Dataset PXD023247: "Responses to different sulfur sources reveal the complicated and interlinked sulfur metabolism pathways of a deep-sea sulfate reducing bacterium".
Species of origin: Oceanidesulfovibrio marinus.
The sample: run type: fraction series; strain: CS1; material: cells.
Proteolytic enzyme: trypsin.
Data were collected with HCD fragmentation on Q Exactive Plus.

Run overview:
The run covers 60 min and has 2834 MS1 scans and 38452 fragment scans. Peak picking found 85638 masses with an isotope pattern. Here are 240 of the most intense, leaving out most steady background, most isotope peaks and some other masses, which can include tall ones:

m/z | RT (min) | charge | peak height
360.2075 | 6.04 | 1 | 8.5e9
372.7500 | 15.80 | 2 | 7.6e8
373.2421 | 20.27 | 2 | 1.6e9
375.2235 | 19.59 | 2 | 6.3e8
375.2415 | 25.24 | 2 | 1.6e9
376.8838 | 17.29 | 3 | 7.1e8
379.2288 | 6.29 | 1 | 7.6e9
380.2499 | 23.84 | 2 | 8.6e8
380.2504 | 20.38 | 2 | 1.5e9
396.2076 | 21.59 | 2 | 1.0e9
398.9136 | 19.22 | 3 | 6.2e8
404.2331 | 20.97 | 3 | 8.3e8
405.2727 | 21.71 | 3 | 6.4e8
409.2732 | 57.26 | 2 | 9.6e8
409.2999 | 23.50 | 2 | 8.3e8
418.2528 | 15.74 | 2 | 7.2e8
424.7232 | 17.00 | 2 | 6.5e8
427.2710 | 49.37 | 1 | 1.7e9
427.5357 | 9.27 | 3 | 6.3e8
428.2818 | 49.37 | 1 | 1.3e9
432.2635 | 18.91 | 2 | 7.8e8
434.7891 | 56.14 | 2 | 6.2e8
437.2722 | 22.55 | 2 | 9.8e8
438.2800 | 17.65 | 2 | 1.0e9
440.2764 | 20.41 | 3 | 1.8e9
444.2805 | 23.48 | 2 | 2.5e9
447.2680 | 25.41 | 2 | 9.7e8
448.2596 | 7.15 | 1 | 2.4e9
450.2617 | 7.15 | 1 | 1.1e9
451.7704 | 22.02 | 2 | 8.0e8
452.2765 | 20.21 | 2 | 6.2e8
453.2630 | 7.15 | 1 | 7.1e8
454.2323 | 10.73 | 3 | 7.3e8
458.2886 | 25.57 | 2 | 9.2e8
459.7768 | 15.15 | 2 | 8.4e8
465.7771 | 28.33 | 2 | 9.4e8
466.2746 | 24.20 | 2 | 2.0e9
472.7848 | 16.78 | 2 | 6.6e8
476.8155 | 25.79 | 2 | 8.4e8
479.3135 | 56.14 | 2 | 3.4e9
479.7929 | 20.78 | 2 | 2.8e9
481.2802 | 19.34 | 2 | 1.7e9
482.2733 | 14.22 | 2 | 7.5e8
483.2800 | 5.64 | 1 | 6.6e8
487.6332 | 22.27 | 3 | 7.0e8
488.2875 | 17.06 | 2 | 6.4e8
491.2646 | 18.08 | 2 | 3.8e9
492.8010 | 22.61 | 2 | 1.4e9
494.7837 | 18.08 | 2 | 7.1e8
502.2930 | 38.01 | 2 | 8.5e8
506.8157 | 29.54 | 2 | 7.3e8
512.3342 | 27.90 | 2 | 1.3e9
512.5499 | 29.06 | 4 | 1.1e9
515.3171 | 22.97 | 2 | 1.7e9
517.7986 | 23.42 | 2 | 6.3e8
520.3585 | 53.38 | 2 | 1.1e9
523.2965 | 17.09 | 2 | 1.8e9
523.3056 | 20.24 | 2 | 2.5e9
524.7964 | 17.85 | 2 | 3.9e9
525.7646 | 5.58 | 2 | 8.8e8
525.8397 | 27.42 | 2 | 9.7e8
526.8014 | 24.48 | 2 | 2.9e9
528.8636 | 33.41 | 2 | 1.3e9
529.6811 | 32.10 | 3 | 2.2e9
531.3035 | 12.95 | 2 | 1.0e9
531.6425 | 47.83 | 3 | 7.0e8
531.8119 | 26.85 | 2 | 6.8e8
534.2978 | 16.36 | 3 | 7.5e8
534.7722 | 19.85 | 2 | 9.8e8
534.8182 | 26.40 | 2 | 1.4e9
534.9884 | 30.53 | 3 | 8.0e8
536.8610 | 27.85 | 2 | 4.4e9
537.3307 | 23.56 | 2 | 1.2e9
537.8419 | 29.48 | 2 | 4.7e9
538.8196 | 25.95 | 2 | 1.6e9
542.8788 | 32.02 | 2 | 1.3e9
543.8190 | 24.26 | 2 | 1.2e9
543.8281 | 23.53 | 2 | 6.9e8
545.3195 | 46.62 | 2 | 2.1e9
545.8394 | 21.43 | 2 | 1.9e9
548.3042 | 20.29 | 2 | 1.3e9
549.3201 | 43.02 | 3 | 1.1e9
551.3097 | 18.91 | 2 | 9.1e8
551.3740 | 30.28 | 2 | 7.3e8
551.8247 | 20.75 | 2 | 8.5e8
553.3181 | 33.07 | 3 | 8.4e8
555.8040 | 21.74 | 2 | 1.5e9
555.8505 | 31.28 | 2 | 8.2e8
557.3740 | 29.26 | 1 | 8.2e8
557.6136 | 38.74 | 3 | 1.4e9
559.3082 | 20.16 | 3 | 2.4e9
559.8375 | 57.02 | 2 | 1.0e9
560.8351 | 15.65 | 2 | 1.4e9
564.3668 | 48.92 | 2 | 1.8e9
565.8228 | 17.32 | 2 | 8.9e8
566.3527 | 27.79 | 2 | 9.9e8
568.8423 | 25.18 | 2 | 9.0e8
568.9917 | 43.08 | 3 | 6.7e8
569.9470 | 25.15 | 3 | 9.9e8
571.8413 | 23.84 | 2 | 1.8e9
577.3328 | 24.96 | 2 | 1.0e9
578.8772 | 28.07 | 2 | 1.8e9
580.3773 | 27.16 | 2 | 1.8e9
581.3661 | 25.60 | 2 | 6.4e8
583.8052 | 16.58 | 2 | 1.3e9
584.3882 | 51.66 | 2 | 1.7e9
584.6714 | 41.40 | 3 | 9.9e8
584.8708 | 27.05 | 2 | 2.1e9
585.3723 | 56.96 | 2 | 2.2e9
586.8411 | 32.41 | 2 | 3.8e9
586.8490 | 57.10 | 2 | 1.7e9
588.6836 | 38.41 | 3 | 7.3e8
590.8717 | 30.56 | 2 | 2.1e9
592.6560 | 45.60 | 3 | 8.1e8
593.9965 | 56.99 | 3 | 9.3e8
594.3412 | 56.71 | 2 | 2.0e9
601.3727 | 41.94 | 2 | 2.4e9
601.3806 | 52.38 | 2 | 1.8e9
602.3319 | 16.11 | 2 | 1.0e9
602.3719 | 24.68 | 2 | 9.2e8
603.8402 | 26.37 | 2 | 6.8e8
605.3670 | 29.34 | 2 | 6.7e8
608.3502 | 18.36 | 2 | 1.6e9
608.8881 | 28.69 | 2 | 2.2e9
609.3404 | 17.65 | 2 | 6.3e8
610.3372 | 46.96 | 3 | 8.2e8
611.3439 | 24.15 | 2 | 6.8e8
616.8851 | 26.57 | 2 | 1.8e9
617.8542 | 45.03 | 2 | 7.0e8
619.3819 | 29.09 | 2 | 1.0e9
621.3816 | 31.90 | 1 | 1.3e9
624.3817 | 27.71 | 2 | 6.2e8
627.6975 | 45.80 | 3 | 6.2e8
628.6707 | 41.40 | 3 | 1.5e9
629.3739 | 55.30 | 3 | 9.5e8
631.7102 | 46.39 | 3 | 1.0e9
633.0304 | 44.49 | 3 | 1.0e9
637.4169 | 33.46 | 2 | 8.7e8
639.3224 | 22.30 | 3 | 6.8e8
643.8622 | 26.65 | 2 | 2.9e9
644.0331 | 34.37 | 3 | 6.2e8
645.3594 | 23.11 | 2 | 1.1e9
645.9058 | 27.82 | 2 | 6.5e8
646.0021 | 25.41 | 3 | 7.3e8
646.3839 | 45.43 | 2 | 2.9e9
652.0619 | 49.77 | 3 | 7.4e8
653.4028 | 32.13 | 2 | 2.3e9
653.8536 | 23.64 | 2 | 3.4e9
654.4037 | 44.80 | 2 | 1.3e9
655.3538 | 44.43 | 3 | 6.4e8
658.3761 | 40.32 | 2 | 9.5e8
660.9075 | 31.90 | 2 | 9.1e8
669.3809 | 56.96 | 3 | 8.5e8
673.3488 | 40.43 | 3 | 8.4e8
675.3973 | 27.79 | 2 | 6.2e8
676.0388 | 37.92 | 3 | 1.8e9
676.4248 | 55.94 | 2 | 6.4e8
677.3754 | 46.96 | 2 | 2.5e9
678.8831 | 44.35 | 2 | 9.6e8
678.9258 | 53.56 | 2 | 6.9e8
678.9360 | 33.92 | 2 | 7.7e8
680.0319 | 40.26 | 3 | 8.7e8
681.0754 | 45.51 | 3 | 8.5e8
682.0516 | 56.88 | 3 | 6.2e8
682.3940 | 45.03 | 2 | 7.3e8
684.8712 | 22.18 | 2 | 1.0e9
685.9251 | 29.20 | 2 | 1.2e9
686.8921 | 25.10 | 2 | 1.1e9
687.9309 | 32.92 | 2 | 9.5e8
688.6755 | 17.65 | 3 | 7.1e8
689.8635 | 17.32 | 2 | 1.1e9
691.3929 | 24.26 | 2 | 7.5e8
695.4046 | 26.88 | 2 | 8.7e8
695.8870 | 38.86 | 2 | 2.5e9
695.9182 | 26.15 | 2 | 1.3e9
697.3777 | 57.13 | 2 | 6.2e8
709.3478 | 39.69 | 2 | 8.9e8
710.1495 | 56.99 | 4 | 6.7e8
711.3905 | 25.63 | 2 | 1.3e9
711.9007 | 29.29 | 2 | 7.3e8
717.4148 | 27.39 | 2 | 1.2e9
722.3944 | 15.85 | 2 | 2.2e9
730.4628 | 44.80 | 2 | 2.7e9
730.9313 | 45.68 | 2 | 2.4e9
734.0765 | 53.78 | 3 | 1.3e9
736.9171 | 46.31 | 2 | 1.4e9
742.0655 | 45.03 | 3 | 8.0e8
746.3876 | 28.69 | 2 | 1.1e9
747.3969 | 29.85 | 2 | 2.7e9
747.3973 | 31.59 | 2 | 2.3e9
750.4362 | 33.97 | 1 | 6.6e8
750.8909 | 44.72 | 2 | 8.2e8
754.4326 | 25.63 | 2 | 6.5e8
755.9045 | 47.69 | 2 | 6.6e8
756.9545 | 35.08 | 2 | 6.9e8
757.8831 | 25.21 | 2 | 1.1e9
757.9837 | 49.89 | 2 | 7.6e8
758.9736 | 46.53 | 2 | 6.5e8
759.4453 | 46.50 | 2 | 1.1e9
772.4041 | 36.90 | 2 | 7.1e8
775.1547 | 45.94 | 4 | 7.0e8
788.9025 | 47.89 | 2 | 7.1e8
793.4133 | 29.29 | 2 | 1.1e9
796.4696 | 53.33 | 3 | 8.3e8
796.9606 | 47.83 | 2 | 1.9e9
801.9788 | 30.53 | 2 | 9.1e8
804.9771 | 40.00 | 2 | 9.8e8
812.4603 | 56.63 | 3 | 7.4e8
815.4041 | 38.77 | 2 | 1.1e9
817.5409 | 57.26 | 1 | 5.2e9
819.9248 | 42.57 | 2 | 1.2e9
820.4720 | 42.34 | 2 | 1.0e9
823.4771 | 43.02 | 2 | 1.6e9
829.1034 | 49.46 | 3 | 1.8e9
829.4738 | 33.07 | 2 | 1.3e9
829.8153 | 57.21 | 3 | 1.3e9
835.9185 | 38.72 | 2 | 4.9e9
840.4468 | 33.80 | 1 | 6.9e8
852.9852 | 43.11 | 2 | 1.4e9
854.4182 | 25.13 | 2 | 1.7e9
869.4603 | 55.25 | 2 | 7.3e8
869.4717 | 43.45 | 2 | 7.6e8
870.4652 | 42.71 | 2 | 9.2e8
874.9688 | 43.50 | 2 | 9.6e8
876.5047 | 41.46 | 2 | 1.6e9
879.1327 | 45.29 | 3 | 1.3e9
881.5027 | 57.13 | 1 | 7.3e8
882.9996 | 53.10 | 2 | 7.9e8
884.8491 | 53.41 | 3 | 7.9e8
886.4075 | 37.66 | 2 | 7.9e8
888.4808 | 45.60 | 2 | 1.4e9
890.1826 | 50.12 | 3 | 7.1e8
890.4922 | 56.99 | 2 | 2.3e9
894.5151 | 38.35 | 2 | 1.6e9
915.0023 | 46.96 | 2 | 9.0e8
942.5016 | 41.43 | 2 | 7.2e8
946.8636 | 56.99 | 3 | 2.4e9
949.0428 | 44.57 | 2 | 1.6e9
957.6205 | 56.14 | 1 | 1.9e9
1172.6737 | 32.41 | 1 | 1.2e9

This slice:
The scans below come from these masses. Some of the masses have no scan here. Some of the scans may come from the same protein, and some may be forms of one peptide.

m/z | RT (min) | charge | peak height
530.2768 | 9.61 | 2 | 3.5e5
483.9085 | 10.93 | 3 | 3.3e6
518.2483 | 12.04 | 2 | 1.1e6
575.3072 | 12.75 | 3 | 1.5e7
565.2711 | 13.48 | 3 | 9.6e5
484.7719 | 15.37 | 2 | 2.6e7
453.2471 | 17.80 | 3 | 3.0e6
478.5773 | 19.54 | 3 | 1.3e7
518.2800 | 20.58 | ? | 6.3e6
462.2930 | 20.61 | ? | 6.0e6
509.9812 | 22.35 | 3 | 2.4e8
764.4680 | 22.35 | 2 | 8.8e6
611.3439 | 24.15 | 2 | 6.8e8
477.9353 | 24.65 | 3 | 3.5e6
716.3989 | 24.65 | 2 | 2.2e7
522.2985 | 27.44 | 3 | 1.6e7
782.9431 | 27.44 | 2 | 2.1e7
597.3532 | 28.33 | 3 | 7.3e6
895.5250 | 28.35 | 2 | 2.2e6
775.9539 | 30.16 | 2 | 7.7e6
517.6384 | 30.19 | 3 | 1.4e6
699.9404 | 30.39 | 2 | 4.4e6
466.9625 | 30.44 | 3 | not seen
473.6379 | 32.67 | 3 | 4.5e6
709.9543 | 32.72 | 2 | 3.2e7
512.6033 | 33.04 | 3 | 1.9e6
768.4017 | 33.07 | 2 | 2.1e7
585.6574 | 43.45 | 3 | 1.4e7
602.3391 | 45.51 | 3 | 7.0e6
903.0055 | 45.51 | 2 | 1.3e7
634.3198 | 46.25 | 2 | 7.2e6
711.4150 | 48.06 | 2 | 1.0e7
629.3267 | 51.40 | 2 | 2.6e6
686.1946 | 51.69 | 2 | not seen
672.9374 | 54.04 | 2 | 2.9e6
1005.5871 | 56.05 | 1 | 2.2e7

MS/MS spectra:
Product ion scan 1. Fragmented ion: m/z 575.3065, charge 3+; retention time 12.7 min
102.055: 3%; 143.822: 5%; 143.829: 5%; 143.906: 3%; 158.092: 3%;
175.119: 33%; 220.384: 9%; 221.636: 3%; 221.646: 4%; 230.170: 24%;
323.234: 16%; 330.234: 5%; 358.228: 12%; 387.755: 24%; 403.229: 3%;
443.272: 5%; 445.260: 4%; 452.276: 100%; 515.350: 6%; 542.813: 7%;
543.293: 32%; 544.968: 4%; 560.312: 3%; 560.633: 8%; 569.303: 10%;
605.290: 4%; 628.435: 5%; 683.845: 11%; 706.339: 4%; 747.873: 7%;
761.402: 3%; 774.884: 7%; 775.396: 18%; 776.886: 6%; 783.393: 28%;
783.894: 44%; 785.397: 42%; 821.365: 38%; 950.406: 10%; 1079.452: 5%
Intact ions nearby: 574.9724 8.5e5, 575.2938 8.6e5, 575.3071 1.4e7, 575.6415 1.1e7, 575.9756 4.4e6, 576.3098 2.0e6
Possible peptides:
1. (+229.16)-QSC(+57.02)TDEELK(+229.16)R (confident)
Source protein: Chromosomal replication initiator protein DnaA (E8L03_14455, A0ABX6NHH5)
Ion assignments:
102.06 → immonium E
158.09 → y1-17
175.12 → y1
230.17 → intact tag
323.23 → y3^2
330.23 → a1
358.23 → b1
387.76 → y4^2
443.27 → y5-18^2
445.26 → b2
452.28 → y5^2
515.35 → y2-17
560.31 → y7^2
569.30 → precursor-18^3
605.29 → b3
628.44 → y3-17
683.85 → y9^2
706.34 → b4
775.40 → b9^2
821.37 → b5
950.41 → b6
1079.45 → b7

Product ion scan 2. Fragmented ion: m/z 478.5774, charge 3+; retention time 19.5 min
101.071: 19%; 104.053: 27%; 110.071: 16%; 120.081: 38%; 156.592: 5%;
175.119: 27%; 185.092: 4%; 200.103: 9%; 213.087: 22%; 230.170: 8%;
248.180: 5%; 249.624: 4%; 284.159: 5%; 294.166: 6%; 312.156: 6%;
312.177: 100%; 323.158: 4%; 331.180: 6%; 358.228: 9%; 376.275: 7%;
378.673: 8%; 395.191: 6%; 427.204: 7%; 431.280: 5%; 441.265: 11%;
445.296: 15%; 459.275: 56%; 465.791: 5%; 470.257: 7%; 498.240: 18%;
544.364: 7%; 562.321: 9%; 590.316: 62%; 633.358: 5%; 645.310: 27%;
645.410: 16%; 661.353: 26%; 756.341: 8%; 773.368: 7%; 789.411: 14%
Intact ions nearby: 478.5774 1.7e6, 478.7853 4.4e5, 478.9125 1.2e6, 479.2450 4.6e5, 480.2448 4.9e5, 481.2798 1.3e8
Possible peptides:
1. (+229.16)-GATMAQFADHR (confident)
Source protein: M23 family metallopeptidase (E8L03_04505, A0ABX6NDC0)
Ion assignments:
101.07 → immonium Q
104.05 → immonium M
110.07 → immonium H
120.08 → immonium F
156.59 → y2^2
175.12 → y1
200.10 → internal AQ
230.17 → intact tag
249.62 → y4^2
294.17 → y2-18
312.18 → y2
323.16 → y5^2
358.23 → b2
378.67 → y6-17^2
427.20 → y3
431.28 → a3
441.27 → b3-18
459.28 → b3
498.24 → y4
562.32 → a4
590.32 → b4
633.36 → a5
645.31 → y5
661.35 → b5
756.34 → y6-17
773.37 → y6
789.41 → b6

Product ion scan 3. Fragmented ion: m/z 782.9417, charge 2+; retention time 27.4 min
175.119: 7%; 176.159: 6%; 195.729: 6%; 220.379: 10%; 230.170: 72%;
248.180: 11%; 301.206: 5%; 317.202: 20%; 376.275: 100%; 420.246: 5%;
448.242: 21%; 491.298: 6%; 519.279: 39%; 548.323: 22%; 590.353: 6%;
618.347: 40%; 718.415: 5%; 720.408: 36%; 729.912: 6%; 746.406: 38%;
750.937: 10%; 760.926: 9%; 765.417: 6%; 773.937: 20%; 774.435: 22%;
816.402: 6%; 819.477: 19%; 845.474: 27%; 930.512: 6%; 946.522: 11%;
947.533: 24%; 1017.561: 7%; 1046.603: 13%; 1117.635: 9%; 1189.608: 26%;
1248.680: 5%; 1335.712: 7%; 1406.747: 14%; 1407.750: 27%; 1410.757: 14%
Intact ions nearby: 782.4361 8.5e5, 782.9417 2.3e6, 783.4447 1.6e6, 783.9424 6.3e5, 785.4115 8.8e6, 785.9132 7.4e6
Possible peptides:
1. (+229.16)-SMAVQVTAGDK(+229.16) (confident)
Source protein: M23 family metallopeptidase (E8L03_04505, A0ABX6NDC0)
Ion assignments:
230.17 → intact tag
317.20 → b1
376.28 → y1
420.25 → a2
448.24 → b2
491.30 → y2
519.28 → b3
548.32 → y3
590.35 → a4
618.35 → b4
718.42 → a5
720.41 → y5
746.41 → b5
773.94 → precursor-18^2
774.44 → precursor-17^2
819.48 → y6
845.47 → b6
930.51 → y7-17
946.52 → b7
947.53 → y7
1017.56 → b8
1046.60 → y8
1117.64 → y9
1189.61 → b10
1248.68 → y10

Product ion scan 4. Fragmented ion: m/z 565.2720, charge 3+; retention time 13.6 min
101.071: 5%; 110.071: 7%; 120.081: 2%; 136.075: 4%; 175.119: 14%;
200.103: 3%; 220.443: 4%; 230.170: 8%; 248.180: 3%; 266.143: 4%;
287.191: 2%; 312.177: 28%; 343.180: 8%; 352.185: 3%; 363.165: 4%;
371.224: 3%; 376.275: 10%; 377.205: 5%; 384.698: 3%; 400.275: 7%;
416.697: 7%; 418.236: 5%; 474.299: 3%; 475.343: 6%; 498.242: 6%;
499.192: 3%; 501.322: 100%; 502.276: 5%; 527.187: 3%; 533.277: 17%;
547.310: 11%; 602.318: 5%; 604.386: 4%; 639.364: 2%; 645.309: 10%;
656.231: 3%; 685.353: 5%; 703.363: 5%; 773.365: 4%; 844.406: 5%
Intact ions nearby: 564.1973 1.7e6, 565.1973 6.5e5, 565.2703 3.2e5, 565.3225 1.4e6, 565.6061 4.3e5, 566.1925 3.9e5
Against scan 2, the neutral mass is about 260.08 Da heavier. Recurring here: scan 2's y1, y2, y4, y5 and y6.
Possible peptides:
1. (+229.16)-M(+15.99)PGATM(+15.99)AQFADHR (confident)
Source protein: M23 family metallopeptidase (E8L03_04505, A0ABX6NDC0)
Ion assignments:
101.07 → immonium Q
110.07 → immonium H
120.08 → immonium F
175.12 → y1
230.17 → intact tag
312.18 → y2
377.21 → b1
498.24 → y4
602.32 → b4
639.36 → b5-64
645.31 → y5
685.35 → b5-18
703.36 → b5
773.37 → y6
844.41 → y7

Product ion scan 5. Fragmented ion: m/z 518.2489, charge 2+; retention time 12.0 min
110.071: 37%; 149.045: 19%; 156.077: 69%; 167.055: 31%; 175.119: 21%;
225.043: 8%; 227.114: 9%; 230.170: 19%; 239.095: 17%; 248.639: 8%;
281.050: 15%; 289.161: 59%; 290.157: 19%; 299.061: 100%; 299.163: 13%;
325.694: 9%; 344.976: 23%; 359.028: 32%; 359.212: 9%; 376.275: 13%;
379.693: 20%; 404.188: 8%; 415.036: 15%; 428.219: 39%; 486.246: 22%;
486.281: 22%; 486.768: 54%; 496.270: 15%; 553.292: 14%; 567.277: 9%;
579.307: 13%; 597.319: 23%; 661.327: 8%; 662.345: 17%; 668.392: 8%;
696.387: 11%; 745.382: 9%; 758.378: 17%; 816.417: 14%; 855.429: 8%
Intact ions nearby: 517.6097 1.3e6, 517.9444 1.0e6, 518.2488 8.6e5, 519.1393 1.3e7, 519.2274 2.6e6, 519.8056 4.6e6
Possible peptides:
1. (+229.16)-FGGGNM(+15.99)AH (possible)
Source protein: M23 family metallopeptidase (E8L03_04505, A0ABX6NDC0), if the peptide is right
Ion assignments:
110.07 → immonium H
156.08 → y1
227.11 → y2
230.17 → intact tag
486.25 → precursor-64^2
662.35 → b5
745.38 → b6-64
816.42 → b7-64

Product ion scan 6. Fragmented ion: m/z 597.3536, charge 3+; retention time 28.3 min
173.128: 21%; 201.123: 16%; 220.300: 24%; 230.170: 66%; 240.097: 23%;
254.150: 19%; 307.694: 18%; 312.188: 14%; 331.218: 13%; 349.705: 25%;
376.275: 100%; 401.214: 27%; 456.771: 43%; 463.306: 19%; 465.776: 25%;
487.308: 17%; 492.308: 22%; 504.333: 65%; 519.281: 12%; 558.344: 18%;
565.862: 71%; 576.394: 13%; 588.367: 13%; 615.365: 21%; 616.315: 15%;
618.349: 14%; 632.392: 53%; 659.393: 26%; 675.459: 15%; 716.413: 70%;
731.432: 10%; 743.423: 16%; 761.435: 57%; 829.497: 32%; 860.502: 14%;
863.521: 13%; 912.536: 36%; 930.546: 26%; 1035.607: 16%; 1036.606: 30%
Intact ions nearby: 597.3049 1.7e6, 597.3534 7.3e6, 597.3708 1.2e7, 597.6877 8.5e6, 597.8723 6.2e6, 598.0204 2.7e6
Possible peptides:
1. (+229.16)-VAGTTGLTVEQQK(+229.16) (confident)
Source protein: 4-hydroxy-tetrahydrodipicolinate reductase (dapB, A0ABX6NEU1)
Ion assignments:
173.13 → internal TV-28
201.12 → internal TV
230.17 → intact tag
376.28 → y1
487.31 → y2-17
504.33 → y2
558.34 → b4
615.37 → y3-17
632.39 → y3
659.39 → b5
716.41 → b6
743.42 → y4-18
761.44 → y4
829.50 → b7
860.50 → y5
912.54 → b8-18
930.55 → b8

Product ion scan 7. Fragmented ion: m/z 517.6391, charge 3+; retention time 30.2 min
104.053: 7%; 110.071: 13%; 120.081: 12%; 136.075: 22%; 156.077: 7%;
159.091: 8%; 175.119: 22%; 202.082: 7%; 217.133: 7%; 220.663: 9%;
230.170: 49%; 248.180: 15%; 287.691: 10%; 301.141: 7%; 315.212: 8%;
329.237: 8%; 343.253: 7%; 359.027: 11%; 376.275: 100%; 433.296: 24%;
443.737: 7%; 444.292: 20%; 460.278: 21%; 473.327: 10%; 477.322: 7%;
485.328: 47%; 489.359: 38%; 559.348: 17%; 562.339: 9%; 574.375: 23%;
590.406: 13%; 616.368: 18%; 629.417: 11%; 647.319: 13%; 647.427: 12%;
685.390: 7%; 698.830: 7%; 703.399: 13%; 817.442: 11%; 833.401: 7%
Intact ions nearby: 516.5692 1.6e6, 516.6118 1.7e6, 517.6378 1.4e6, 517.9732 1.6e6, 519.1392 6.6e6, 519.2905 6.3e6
Possible peptides:
1. (+229.16)-VMVGSNSGTLK(+229.16) (confident)
Source protein: Chromosomal replication initiator protein DnaA (E8L03_14455, A0ABX6NHH5)
Ion assignments:
104.05 → immonium M
202.08 → internal SN
230.17 → intact tag
315.21 → y4-18^2
329.24 → b1
376.28 → y1
460.28 → b2
489.36 → y2
559.35 → b3
590.41 → y3
616.37 → b4
629.42 → y4-18
647.43 → y4
685.39 → b5-18
703.40 → b5
817.44 → b6

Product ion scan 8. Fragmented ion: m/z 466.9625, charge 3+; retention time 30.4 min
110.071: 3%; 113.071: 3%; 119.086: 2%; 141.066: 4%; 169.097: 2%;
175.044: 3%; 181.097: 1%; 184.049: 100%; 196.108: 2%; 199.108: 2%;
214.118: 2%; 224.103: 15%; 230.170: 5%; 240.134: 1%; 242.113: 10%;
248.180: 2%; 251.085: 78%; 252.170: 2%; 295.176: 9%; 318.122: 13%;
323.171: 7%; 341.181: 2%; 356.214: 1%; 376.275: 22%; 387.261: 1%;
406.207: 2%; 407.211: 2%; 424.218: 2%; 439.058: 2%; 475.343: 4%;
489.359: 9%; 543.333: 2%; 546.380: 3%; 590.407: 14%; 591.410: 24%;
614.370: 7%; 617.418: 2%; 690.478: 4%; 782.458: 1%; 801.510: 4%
Possible peptides:
1. (+229.16)-EALAPAAAVK(+229.16) (probable)
Source protein: Selenobiotic family peptide radical SAM maturase (sbtM, A0ABX6NEW7)
Ion assignments:
230.17 → intact tag
376.28 → y1
475.34 → y2
543.33 → b3
546.38 → y3
614.37 → b4
617.42 → y4
782.46 → b6

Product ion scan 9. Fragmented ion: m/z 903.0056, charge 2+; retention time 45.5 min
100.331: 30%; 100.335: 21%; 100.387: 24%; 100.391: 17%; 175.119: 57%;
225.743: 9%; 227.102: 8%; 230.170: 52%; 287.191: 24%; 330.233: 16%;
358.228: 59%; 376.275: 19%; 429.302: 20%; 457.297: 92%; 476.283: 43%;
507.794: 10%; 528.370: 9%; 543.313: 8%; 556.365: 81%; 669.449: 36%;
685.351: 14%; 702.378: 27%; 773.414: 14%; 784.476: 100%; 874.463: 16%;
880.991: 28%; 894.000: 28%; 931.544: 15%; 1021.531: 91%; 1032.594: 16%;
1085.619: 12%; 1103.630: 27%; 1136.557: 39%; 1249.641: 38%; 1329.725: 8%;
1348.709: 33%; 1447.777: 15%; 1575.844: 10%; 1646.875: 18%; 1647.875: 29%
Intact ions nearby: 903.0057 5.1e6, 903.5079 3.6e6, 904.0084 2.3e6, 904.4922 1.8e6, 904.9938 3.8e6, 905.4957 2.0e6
Possible peptides:
1. (+229.16)-GAVVIDFTAPESTIR (confident)
Source protein: 4-hydroxy-tetrahydrodipicolinate reductase (dapB, A0ABX6NEU1)
Ion assignments:
175.12 → y1
227.10 → internal PE
230.17 → intact tag
287.19 → b1
330.23 → a2
358.23 → b2
429.30 → a3
457.30 → b3
476.28 → y4
528.37 → a4
556.37 → b4
669.45 → b5
685.35 → y6-17
702.38 → y6
773.41 → y7
784.48 → b6
874.46 → y8
894.00 → precursor-18^2
931.54 → b7
1021.53 → y9
1032.59 → b8
1085.62 → b9-18
1103.63 → b9
1136.56 → y10
1249.64 → y11
1329.73 → b11
1348.71 → y12
1447.78 → y13

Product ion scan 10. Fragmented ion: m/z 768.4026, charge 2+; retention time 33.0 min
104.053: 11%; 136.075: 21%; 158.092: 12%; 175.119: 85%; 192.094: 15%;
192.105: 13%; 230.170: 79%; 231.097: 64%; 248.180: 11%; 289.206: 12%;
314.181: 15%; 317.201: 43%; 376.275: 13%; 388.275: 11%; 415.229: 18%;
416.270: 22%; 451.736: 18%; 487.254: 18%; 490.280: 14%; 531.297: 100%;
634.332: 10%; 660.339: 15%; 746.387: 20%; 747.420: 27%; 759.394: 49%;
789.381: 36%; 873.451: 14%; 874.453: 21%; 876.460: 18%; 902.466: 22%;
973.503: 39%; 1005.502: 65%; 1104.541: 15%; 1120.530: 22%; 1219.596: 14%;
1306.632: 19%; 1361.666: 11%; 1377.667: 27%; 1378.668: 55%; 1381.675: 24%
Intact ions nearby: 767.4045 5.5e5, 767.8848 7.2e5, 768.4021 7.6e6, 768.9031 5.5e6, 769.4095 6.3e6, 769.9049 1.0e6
Possible peptides:
1. (+229.16)-SVDEELAMTGVR (confident)
Source protein: M23 family metallopeptidase (E8L03_04505, A0ABX6NDC0)
Ion assignments:
104.05 → immonium M
158.09 → y1-17
175.12 → y1
230.17 → intact tag
289.21 → a1
314.18 → y3-17
317.20 → b1
388.28 → a2
415.23 → y4-17
416.27 → b2
531.30 → b3
634.33 → y6
660.34 → b4
747.42 → y7
759.39 → precursor-18^2
789.38 → b5
876.46 → y8
902.47 → b6
973.50 → b7
1005.50 → y9
1104.54 → b8
1120.53 → y10
1219.60 → y11

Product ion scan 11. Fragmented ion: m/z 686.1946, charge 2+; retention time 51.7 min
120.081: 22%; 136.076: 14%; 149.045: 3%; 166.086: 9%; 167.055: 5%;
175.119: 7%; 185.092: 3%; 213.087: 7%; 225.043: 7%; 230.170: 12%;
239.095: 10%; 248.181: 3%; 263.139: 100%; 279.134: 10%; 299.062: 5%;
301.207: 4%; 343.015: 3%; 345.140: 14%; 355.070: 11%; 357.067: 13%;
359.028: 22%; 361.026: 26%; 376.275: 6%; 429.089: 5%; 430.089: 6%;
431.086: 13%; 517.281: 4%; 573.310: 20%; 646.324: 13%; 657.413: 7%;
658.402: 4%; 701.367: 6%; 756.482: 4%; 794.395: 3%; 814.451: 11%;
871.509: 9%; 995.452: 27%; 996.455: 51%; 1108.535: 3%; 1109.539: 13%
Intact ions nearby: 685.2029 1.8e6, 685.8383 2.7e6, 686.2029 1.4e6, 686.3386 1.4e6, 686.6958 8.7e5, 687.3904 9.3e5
Possible peptides: unknown

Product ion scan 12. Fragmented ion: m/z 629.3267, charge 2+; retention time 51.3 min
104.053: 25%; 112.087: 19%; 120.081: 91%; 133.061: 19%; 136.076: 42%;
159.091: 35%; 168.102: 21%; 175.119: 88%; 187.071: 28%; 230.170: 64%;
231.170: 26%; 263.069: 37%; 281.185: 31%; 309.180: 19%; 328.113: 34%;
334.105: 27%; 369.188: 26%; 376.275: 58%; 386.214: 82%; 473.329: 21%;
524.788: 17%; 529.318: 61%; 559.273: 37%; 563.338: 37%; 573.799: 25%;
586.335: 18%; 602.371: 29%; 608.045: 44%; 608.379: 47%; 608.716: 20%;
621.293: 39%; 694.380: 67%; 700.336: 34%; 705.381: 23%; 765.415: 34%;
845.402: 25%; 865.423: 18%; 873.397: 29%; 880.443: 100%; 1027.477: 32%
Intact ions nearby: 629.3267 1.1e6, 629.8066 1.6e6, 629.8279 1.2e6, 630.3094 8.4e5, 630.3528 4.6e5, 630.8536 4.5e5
Possible peptides:
1. (+229.16)-LYGMADM(+15.99)LV (confident)
Source protein: 4-hydroxy-tetrahydrodipicolinate reductase (dapB, A0ABX6NEU1)
Ion assignments:
104.05 → immonium M
136.08 → immonium Y
230.17 → intact tag
231.17 → y2
334.11 → internal ADM(+15.99)
563.34 → b3
694.38 → b4
765.42 → b5
880.44 → b6
1027.48 → b7

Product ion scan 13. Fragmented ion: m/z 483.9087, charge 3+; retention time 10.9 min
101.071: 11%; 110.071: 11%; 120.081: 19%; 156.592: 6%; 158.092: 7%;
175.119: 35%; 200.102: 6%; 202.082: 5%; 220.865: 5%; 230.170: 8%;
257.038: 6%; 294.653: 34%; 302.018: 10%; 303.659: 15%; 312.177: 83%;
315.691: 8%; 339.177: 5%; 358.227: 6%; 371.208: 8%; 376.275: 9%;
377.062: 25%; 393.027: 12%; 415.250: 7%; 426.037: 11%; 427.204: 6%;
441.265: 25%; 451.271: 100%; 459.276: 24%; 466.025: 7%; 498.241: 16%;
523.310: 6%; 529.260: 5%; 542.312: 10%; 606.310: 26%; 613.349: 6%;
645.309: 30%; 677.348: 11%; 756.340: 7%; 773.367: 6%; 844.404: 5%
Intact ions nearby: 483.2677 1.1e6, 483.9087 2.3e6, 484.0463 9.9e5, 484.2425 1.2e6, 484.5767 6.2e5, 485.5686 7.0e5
Relative to scan 2, the neutral mass is about 15.99 Da heavier. The peaks in common include scan 2's b3, y1, y2, y2^2, y3, y4, y5 and y6. Moved by the same mass: that scan's b4 to 606.31, b5 to 677.35.
Possible peptides:
1. (+229.16)-GATM(+15.99)AQFADHR (confident)
Source protein: M23 family metallopeptidase (E8L03_04505, A0ABX6NDC0)
Ion assignments:
101.07 → immonium Q
110.07 → immonium H
120.08 → immonium F
156.59 → y2^2
158.09 → y1-17
175.12 → y1
200.10 → internal AQ
230.17 → intact tag
312.18 → y2
358.23 → b2
427.20 → y3
441.27 → b3-18
459.28 → b3
498.24 → y4
542.31 → b4-64
606.31 → b4
613.35 → b5-64
645.31 → y5
677.35 → b5
756.34 → y6-17
773.37 → y6
844.40 → y7

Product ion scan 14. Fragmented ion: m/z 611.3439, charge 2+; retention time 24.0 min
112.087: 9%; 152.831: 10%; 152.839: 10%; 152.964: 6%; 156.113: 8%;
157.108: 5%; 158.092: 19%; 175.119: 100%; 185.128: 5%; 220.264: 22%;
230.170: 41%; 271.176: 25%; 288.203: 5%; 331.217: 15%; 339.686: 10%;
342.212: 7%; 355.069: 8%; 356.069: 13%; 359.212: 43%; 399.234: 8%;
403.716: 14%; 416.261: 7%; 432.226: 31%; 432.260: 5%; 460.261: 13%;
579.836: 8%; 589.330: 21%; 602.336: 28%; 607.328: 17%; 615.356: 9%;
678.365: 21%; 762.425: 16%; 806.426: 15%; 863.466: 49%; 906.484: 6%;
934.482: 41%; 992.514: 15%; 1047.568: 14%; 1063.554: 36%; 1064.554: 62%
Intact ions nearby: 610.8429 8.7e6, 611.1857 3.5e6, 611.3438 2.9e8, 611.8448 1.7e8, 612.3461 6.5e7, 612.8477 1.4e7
Possible peptides:
1. (+229.16)-ETFAQGALR (confident)
Source protein: 4-hydroxy-tetrahydrodipicolinate reductase (dapB, A0ABX6NEU1)
Ion assignments:
112.09 → immonium R-17
157.11 → y1-18
158.09 → y1-17
175.12 → y1
185.13 → internal AL
230.17 → intact tag
271.18 → y2-17
288.20 → y2
331.22 → a1
342.21 → y3-17
359.21 → b1
399.23 → y4-17
416.26 → y4
460.26 → b2
602.34 → precursor-18^2
607.33 → b3
615.36 → y6
678.37 → b4
762.43 → y7
806.43 → b5
863.47 → y8
906.48 → a7
934.48 → b7
1047.57 → b8

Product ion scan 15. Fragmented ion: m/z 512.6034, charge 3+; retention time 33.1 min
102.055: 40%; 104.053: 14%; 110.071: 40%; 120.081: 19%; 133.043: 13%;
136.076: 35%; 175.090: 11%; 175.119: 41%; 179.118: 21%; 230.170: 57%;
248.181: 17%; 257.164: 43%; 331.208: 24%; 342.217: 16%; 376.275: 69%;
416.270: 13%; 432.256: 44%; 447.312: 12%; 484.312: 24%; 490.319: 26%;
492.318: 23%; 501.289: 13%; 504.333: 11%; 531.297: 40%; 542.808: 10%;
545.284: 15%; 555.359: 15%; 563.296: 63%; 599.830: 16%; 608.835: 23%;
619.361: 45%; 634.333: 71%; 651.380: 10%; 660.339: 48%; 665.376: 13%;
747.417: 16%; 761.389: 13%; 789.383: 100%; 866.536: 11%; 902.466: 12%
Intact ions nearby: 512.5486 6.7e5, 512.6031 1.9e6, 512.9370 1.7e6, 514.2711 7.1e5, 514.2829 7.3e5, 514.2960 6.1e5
The same neutral mass as scan 10, at another charge and at about the same time. Recurring here: scan 10's b2, b3, b4, b5, b6, y1, y6 and y7.
Possible peptides:
1. (+229.16)-SVDEELAMTGVR (confident)
Source protein: M23 family metallopeptidase (E8L03_04505, A0ABX6NDC0)
Ion assignments:
102.06 → immonium E
104.05 → immonium M
175.12 → y1
230.17 → intact tag
331.21 → y3
416.27 → b2
432.26 → y4
531.30 → b3
545.28 → y5-18
563.30 → y5
634.33 → y6
660.34 → b4
747.42 → y7
761.39 → a5
789.38 → b5
902.47 → b6

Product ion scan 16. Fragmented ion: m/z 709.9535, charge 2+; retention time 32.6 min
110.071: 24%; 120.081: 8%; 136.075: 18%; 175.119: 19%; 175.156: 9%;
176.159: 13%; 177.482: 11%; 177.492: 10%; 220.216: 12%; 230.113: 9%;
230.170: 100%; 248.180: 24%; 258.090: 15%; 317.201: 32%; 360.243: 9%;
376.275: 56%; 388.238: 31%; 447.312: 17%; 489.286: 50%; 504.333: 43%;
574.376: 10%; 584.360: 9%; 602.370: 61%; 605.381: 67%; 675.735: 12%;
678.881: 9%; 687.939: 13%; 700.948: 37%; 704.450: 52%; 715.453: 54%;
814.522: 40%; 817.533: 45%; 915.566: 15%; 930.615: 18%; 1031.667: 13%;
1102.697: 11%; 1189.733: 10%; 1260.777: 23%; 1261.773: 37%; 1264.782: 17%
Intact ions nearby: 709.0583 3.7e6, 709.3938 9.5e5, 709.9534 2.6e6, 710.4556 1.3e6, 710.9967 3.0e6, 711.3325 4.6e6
Possible peptides:
1. (+229.16)-SATIIVTGAK(+229.16) (confident)
Source protein: 4-hydroxy-tetrahydrodipicolinate reductase (dapB, A0ABX6NEU1)
Ion assignments:
230.11 → internal TGA
230.17 → intact tag
317.20 → b1
360.24 → a2
376.28 → y1
388.24 → b2
447.31 → y2
489.29 → b3
504.33 → y3
574.38 → a4
584.36 → b4-18
602.37 → b4
605.38 → y4
700.95 → precursor-18^2
704.45 → y5
715.45 → b5
814.52 → b6
817.53 → y6
915.57 → b7
930.62 → y7
1031.67 → y8
1102.70 → y9

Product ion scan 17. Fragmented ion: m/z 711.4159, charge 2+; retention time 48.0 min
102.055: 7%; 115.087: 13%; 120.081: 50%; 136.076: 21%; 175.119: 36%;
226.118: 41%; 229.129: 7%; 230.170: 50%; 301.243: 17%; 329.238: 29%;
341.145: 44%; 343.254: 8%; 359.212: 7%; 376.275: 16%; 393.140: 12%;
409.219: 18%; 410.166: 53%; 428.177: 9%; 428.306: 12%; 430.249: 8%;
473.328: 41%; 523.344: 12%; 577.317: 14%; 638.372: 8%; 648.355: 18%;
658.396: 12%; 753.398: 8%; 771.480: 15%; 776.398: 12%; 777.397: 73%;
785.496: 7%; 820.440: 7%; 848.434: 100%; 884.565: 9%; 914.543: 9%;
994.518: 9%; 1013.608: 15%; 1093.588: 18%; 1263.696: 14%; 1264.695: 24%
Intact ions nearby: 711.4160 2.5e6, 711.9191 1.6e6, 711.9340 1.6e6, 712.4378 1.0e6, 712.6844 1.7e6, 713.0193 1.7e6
Possible peptides:
1. (+229.16)-VVTELIEYAR (confident)
Source protein: histidine kinase (DQK91_03670, A0A6P1ZJK5)
Ion assignments:
102.06 → immonium E
136.08 → immonium Y
175.12 → y1
229.13 → y2-17
230.17 → intact tag
301.24 → a1
329.24 → b1
409.22 → y3
428.31 → b2
658.40 → b4
771.48 → b5
884.57 → b6
994.52 → y8
1013.61 → b7
1093.59 → y9

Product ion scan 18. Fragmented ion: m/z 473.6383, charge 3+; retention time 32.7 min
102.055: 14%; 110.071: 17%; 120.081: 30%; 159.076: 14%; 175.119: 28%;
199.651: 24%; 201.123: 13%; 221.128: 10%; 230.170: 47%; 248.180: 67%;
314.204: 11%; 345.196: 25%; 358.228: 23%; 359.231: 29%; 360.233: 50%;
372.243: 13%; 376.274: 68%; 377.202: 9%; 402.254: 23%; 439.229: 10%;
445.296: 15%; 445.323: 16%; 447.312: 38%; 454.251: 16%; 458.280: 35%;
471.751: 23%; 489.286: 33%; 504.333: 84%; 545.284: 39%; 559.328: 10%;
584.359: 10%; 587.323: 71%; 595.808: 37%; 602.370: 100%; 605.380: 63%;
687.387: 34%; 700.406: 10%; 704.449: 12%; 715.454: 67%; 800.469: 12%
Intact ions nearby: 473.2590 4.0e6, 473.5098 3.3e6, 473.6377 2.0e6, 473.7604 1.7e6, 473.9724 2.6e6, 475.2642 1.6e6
Same neutral mass as scan 16, in a different charge state and at about the same time. Recurring here: scan 16's b3, b4, b5, y1, y2, y3, y4 and y5.
Possible peptides:
1. (+229.16)-SATIIVTGAK(+229.16) (confident)
Source protein: 4-hydroxy-tetrahydrodipicolinate reductase (dapB, A0ABX6NEU1)
Ion assignments:
230.17 → intact tag
314.20 → internal IVT
376.27 → y1
447.31 → y2
489.29 → b3
504.33 → y3
584.36 → b4-18
602.37 → b4
605.38 → y4
704.45 → y5
715.45 → b5

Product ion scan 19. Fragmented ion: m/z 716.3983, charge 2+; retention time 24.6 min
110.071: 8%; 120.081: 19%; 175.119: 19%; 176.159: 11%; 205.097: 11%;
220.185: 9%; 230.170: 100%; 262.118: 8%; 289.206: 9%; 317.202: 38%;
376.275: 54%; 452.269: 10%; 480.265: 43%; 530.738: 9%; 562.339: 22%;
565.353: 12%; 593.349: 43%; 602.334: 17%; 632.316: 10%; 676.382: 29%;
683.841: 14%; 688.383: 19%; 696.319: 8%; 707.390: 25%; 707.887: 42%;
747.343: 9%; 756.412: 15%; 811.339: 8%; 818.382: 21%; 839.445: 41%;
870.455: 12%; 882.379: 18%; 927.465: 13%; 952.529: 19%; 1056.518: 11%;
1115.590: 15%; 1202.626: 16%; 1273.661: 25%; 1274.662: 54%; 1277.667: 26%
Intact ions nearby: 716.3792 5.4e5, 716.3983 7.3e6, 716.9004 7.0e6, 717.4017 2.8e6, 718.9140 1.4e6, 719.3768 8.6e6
Possible peptides:
1. (+229.16)-SYIYNGEK(+229.16) (confident)
Source protein: M23 family metallopeptidase (E8L03_04505, A0ABX6NDC0)
Ion assignments:
230.17 → intact tag
289.21 → a1
317.20 → b1
376.28 → y1
452.27 → a2
480.27 → b2
562.34 → y3
565.35 → a3
593.35 → b3
676.38 → y4
707.39 → precursor-18^2
707.89 → precursor-17^2
756.41 → b4
839.45 → y5
870.46 → b5
952.53 → y6
1056.52 → b7
1115.59 → y7

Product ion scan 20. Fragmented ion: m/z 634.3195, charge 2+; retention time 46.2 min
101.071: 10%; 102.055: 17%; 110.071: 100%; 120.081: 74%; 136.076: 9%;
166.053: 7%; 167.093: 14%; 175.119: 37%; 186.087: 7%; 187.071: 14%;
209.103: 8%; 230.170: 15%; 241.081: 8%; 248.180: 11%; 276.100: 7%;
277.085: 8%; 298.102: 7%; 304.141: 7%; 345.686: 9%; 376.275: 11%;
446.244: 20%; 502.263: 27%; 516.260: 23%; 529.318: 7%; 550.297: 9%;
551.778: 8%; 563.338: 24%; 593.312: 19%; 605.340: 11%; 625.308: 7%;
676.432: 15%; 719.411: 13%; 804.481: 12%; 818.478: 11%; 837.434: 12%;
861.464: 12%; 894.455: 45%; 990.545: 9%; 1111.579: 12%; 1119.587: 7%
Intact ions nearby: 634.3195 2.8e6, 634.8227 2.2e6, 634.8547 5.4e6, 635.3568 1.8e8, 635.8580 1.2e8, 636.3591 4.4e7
Possible peptides:
1. (+229.16)-TDFPFGHAF (confident)
Source protein: Chromosomal replication initiator protein DnaA (E8L03_14455, A0ABX6NHH5)
Ion assignments:
110.07 → immonium H
120.08 → immonium F
209.10 → internal HA
230.17 → intact tag
446.24 → b2
516.26 → b7^2
551.78 → b8^2
593.31 → b3
625.31 → precursor-18^2
837.43 → b5
894.46 → b6

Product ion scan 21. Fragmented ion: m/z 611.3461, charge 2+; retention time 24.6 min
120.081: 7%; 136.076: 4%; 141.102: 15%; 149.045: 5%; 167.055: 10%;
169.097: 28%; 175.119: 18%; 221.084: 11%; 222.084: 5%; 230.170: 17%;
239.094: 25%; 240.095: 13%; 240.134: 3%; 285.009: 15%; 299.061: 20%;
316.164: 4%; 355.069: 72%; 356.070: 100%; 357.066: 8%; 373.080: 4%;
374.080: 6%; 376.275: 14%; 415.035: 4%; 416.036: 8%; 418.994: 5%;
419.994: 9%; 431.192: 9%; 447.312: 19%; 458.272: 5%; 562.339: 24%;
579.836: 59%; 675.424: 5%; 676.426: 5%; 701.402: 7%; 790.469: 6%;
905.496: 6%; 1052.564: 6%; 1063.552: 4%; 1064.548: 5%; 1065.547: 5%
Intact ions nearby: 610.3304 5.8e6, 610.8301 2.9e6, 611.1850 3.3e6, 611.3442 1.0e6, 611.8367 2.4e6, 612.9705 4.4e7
Possible peptides:
1. (+229.16)-ETFAQGALR (possible)
Source protein: 4-hydroxy-tetrahydrodipicolinate reductase (dapB, A0ABX6NEU1), if the peptide is right
Ion assignments:
120.08 → immonium F
175.12 → y1
230.17 → intact tag

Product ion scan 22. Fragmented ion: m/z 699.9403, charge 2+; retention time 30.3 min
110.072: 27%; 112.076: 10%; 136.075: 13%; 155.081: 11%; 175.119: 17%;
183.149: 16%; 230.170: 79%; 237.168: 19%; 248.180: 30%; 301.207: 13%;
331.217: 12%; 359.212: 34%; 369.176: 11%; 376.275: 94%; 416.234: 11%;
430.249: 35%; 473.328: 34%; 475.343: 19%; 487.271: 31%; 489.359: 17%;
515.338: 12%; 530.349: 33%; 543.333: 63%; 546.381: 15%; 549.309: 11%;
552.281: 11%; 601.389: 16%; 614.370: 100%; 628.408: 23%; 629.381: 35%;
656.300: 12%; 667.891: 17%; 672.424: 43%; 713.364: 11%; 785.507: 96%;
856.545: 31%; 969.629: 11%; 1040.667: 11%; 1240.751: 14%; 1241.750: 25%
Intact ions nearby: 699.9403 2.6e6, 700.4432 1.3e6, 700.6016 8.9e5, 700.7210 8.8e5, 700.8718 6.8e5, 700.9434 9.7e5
The same neutral mass as scan 8, in a different charge state and at about the same time. Recurring here: that scan's b3, b4, y1, y2 and y3.
Possible peptides:
1. (+229.16)-EALAPAAAVK(+229.16) (confident)
Source protein: Selenobiotic family peptide radical SAM maturase (sbtM, A0ABX6NEW7)
Ion assignments:
230.17 → intact tag
331.22 → a1
359.21 → b1
376.28 → y1
430.25 → b2
475.34 → y2
515.34 → a3
543.33 → b3
546.38 → y3
614.37 → b4
785.51 → y6
856.55 → y7
969.63 → y8
1040.67 → y9

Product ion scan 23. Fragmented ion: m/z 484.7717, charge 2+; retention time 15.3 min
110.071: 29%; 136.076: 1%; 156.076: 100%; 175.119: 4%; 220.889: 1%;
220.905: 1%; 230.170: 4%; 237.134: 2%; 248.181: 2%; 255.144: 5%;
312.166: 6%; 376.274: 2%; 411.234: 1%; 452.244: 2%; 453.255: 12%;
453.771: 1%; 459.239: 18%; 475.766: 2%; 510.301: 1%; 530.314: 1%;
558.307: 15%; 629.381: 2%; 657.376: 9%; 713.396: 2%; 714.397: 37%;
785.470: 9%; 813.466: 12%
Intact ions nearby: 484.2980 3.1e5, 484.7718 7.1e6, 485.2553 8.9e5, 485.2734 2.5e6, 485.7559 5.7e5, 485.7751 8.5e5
Possible peptides:
1. (+229.16)-GGDVVGVH (confident)
Source protein: 4-hydroxy-tetrahydrodipicolinate reductase (dapB, A0ABX6NEU1)
Ion assignments:
110.07 → immonium H
156.08 → y1
230.17 → intact tag
237.13 → y2-18
255.14 → y2
312.17 → y3
411.23 → y4
459.24 → b3
475.77 → precursor-18^2
510.30 → y5
530.31 → a4
558.31 → b4
629.38 → a5
657.38 → b5
714.40 → b6
785.47 → a7
813.47 → b7

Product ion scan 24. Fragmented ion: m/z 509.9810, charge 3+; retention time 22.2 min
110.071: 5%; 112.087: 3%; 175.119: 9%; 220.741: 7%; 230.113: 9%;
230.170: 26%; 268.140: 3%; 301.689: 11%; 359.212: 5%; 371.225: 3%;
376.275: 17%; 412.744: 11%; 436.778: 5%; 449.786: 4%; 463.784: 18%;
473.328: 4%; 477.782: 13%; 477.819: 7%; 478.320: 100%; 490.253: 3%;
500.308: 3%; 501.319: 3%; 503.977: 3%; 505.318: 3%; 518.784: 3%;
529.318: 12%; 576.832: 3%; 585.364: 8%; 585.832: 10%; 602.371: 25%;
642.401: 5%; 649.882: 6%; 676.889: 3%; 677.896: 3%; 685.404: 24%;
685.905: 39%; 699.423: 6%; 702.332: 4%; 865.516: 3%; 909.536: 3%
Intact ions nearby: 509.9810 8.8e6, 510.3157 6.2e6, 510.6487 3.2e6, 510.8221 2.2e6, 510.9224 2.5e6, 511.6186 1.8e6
Possible peptides:
1. (+229.16)-EGIIGARPEK(+229.16) (confident)
Source protein: 4-hydroxy-tetrahydrodipicolinate reductase (dapB, A0ABX6NEU1)
Ion assignments:
112.09 → immonium R-17
230.17 → intact tag
301.69 → y3^2
359.21 → b1
371.23 → y4-17^2
376.28 → y1
463.78 → b7^2
500.31 → y7^2
501.32 → a3
503.98 → precursor-18^3
505.32 → y2
529.32 → b3
576.83 → b9^2
585.36 → y9^2
602.37 → y3
642.40 → b4
699.42 → b5
909.54 → b7-17

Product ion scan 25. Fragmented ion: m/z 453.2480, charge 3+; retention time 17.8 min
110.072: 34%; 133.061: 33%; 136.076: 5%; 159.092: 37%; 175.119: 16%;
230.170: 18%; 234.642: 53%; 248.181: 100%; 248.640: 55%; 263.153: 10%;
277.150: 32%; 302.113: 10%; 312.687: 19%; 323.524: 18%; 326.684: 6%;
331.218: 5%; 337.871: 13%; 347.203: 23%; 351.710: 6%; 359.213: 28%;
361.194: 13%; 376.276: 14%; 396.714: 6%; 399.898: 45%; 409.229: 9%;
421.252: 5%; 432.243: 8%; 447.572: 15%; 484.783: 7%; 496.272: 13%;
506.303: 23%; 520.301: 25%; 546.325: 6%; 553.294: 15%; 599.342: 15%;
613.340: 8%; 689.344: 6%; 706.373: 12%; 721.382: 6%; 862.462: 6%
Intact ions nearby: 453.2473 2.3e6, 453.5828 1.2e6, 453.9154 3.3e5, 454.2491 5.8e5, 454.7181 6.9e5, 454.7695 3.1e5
Possible peptides:
1. (+42.01)-MAGK(+229.16)SSGHRR (unlikely)
Source protein: Uncharacterized protein (DQK91_04160, A0A6P1ZL78), if the peptide is right
Ion assignments:
110.07 → immonium H
175.12 → y1
230.17 → intact tag
234.64 → y3^2
263.15 → y4^2
302.11 → b3
331.22 → y2
447.57 → precursor-17^3
520.30 → y7-17^2

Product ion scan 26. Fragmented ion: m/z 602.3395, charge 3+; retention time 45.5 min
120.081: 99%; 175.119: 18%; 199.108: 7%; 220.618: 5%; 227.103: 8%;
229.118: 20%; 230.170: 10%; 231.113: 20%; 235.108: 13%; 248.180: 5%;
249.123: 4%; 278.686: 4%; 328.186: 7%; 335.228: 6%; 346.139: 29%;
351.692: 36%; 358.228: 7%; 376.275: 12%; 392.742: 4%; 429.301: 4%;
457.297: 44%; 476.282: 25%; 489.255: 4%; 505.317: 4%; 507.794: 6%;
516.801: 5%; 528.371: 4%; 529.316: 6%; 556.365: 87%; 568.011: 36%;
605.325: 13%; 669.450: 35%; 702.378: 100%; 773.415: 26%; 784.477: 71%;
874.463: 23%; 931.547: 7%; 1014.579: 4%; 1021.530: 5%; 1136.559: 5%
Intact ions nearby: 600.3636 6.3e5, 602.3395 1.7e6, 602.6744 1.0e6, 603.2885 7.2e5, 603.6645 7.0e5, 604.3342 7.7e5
The same neutral mass as scan 9, in a different charge state and at about the same time. Recurring here: that scan's b7, y1, y4, y6, y7, y8, y9 and y10.
Possible peptides:
1. (+229.16)-GAVVIDFTAPESTIR (confident)
Source protein: 4-hydroxy-tetrahydrodipicolinate reductase (dapB, A0ABX6NEU1)
Ion assignments:
120.08 → immonium F
175.12 → y1
199.11 → internal PE-28
227.10 → internal PE
229.12 → internal ID
230.17 → intact tag
231.11 → internal FT-18
249.12 → internal FT
328.19 → internal VID
351.69 → y6^2
358.23 → b2
429.30 → a3
457.30 → b3
476.28 → y4
528.37 → a4
556.37 → b4
605.33 → y5
669.45 → b5
702.38 → y6
773.42 → y7
784.48 → b6
874.46 → y8
931.55 → b7
1014.58 → b8-18
1021.53 → y9
1136.56 → y10

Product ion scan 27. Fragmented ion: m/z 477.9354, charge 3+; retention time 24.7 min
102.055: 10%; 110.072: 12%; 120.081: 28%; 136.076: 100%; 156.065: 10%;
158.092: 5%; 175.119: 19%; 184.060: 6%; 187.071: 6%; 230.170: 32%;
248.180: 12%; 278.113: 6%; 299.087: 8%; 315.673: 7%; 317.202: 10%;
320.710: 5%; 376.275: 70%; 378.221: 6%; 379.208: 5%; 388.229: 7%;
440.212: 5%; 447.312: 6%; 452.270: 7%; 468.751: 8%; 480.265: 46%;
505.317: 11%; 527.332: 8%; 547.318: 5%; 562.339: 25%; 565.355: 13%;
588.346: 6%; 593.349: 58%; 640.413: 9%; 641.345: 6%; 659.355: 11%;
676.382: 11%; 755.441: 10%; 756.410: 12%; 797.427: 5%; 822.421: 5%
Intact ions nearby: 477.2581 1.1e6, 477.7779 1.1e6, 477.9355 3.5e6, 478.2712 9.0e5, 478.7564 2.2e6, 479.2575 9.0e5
Same neutral mass as scan 19, at another charge and at about the same time. The peaks in common include scan 19's b1, b2, b3, b4, y1, y3 and y4.
Possible peptides:
1. (+229.16)-SYIYNGEK(+229.16) (confident)
Source protein: M23 family metallopeptidase (E8L03_04505, A0ABX6NDC0)
Ion assignments:
102.06 → immonium E
136.08 → immonium Y
187.07 → internal GE
230.17 → intact tag
278.11 → internal YN
317.20 → b1
376.28 → y1
452.27 → a2
480.27 → b2
505.32 → y2
562.34 → y3
565.36 → a3
593.35 → b3
659.36 → y4-17
676.38 → y4
756.41 → b4
822.42 → y5-17

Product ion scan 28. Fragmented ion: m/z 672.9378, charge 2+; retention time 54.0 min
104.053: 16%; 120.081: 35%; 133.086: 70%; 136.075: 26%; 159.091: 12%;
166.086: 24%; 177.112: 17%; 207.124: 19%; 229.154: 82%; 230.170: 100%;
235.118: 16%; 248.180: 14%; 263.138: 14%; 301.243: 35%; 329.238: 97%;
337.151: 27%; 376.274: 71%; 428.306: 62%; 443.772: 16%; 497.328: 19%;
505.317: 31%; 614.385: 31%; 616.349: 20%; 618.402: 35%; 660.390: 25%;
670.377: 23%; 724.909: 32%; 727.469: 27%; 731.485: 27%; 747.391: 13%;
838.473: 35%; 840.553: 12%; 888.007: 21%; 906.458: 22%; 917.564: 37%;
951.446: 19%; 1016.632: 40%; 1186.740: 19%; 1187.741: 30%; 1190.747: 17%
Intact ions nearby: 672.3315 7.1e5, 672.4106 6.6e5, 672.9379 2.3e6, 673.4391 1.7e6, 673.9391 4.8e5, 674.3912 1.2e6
Possible peptides: none found

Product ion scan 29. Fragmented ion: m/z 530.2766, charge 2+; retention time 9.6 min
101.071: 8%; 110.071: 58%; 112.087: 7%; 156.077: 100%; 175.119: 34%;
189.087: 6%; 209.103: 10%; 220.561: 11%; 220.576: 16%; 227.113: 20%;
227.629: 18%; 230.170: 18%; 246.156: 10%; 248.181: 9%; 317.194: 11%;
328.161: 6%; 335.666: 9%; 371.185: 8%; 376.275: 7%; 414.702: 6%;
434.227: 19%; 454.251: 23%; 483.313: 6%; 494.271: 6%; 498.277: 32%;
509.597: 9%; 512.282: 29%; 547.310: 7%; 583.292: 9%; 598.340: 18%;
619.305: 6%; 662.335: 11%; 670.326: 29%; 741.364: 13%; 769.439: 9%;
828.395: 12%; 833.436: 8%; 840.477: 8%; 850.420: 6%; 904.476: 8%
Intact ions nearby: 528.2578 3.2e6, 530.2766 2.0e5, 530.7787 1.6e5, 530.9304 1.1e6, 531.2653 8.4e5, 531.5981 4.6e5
Possible peptides:
1. (+229.16)-NM(+15.99)QLTAH (confident)
Source protein: M23 family metallopeptidase (E8L03_04505, A0ABX6NDC0)
Ion assignments:
101.07 → immonium Q
110.07 → immonium H
156.08 → y1
209.10 → y2-18
227.11 → y2
230.17 → intact tag
328.16 → y3
498.28 → precursor-64^2
619.31 → b3
769.44 → b5-64
833.44 → b5
840.48 → b6-64
904.48 → b6

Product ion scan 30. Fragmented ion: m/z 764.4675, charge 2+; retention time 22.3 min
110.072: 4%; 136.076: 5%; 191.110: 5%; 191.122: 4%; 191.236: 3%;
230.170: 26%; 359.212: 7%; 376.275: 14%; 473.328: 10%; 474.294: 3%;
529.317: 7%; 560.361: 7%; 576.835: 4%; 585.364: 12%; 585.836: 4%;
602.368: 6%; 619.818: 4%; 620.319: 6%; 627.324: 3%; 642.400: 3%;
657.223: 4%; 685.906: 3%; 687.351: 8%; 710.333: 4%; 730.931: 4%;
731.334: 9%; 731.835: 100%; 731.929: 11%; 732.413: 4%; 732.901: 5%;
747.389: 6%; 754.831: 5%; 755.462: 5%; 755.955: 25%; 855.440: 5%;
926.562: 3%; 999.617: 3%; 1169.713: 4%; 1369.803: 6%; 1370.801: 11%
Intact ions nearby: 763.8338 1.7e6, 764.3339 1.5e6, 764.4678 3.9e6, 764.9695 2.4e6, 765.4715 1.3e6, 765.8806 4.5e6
The same neutral mass as scan 24, at another charge and at about the same time. Shared peaks include scan 24's b1, b3, b4, b9^2, y1, y3 and y9^2.
Possible peptides:
1. (+229.16)-EGIIGARPEK(+229.16) (confident)
Source protein: 4-hydroxy-tetrahydrodipicolinate reductase (dapB, A0ABX6NEU1)
Ion assignments:
230.17 → intact tag
359.21 → b1
376.28 → y1
529.32 → b3
576.84 → b9^2
585.36 → y9^2
602.37 → y3
642.40 → b4
755.46 → precursor-18^2
755.96 → precursor-17^2
926.56 → b7
999.62 → y7
1169.71 → y9

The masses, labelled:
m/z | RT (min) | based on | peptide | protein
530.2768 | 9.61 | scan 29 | (+229.16)-NM(+15.99)QLTAH | M23 family metallopeptidase (A0ABX6NDC0)
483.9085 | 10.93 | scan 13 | (+229.16)-GATM(+15.99)AQFADHR | M23 family metallopeptidase (A0ABX6NDC0)
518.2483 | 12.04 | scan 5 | (+229.16)-FGGGNM(+15.99)AH (uncertain) | M23 family metallopeptidase (A0ABX6NDC0), if the peptide is right
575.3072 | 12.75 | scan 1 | (+229.16)-QSC(+57.02)TDEELK(+229.16)R | Chromosomal replication initiator protein DnaA (A0ABX6NHH5)
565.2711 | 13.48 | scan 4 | (+229.16)-M(+15.99)PGATM(+15.99)AQFADHR | M23 family metallopeptidase (A0ABX6NDC0)
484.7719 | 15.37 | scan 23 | (+229.16)-GGDVVGVH | dapB
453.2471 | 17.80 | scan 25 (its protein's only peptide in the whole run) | (+42.01)-MAGK(+229.16)SSGHRR (only a guess) | Uncharacterized protein (A0A6P1ZL78), if the peptide is right (rests on one peptide)
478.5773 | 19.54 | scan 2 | (+229.16)-GATMAQFADHR | M23 family metallopeptidase (A0ABX6NDC0)
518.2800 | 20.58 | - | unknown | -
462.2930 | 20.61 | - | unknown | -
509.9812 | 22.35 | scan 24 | (+229.16)-EGIIGARPEK(+229.16) | dapB
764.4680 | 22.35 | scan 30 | (+229.16)-EGIIGARPEK(+229.16) | dapB
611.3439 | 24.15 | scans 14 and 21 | (+229.16)-ETFAQGALR | dapB
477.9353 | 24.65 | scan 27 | (+229.16)-SYIYNGEK(+229.16) | M23 family metallopeptidase (A0ABX6NDC0)
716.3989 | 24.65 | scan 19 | (+229.16)-SYIYNGEK(+229.16) | M23 family metallopeptidase (A0ABX6NDC0)
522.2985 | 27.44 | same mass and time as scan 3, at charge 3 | (+229.16)-SMAVQVTAGDK(+229.16) | M23 family metallopeptidase (A0ABX6NDC0)
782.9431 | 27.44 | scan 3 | (+229.16)-SMAVQVTAGDK(+229.16) | M23 family metallopeptidase (A0ABX6NDC0)
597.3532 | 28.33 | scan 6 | (+229.16)-VAGTTGLTVEQQK(+229.16) | dapB
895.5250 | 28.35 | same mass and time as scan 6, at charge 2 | (+229.16)-VAGTTGLTVEQQK(+229.16) | dapB
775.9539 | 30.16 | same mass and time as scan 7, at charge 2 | (+229.16)-VMVGSNSGTLK(+229.16) | Chromosomal replication initiator protein DnaA (A0ABX6NHH5)
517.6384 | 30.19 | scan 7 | (+229.16)-VMVGSNSGTLK(+229.16) | Chromosomal replication initiator protein DnaA (A0ABX6NHH5)
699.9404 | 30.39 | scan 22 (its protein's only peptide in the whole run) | (+229.16)-EALAPAAAVK(+229.16) | sbtM (rests on one peptide)
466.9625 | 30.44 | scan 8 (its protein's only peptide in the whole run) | (+229.16)-EALAPAAAVK(+229.16) | sbtM (rests on one peptide)
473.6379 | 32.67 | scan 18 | (+229.16)-SATIIVTGAK(+229.16) | dapB
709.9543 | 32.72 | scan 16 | (+229.16)-SATIIVTGAK(+229.16) | dapB
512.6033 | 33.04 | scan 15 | (+229.16)-SVDEELAMTGVR | M23 family metallopeptidase (A0ABX6NDC0)
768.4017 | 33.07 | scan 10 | (+229.16)-SVDEELAMTGVR | M23 family metallopeptidase (A0ABX6NDC0)
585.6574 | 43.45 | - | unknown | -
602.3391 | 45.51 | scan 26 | (+229.16)-GAVVIDFTAPESTIR | dapB
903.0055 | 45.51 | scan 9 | (+229.16)-GAVVIDFTAPESTIR | dapB
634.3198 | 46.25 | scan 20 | (+229.16)-TDFPFGHAF | Chromosomal replication initiator protein DnaA (A0ABX6NHH5)
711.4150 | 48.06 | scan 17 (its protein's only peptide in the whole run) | (+229.16)-VVTELIEYAR | histidine kinase (A0A6P1ZJK5) (rests on one peptide)
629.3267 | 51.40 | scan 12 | (+229.16)-LYGMADM(+15.99)LV | dapB
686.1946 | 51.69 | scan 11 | unknown | -
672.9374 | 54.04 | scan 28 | unknown | -
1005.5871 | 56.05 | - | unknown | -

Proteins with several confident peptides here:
- Scans 1, 7 and 20: 3 peptides of Chromosomal replication initiator protein DnaA (E8L03_14455, A0ABX6NHH5). These scans cover residues 11-20, 94-102 and 174-184 of its 426 residues.
- Scans 2, 3, 4, 10, 13, 15, 19, 27 and 29: 6 peptides of M23 family metallopeptidase (E8L03_04505, A0ABX6NDC0). These scans cover residues 66-72, 82-92, 179-190 and 316-336 of its 463 residues. Scan 5 may belong here too.
- Scans 6, 9, 12, 14, 16, 18, 23, 24, 26 and 30: 7 peptides of 4-hydroxy-tetrahydrodipicolinate reductase (dapB, A0ABX6NEU1). These scans cover residues 2-11, 63-77, 90-102, 185-194, 203-210, 231-239 and 252-260 of its 260 residues. Scan 21 may belong here too.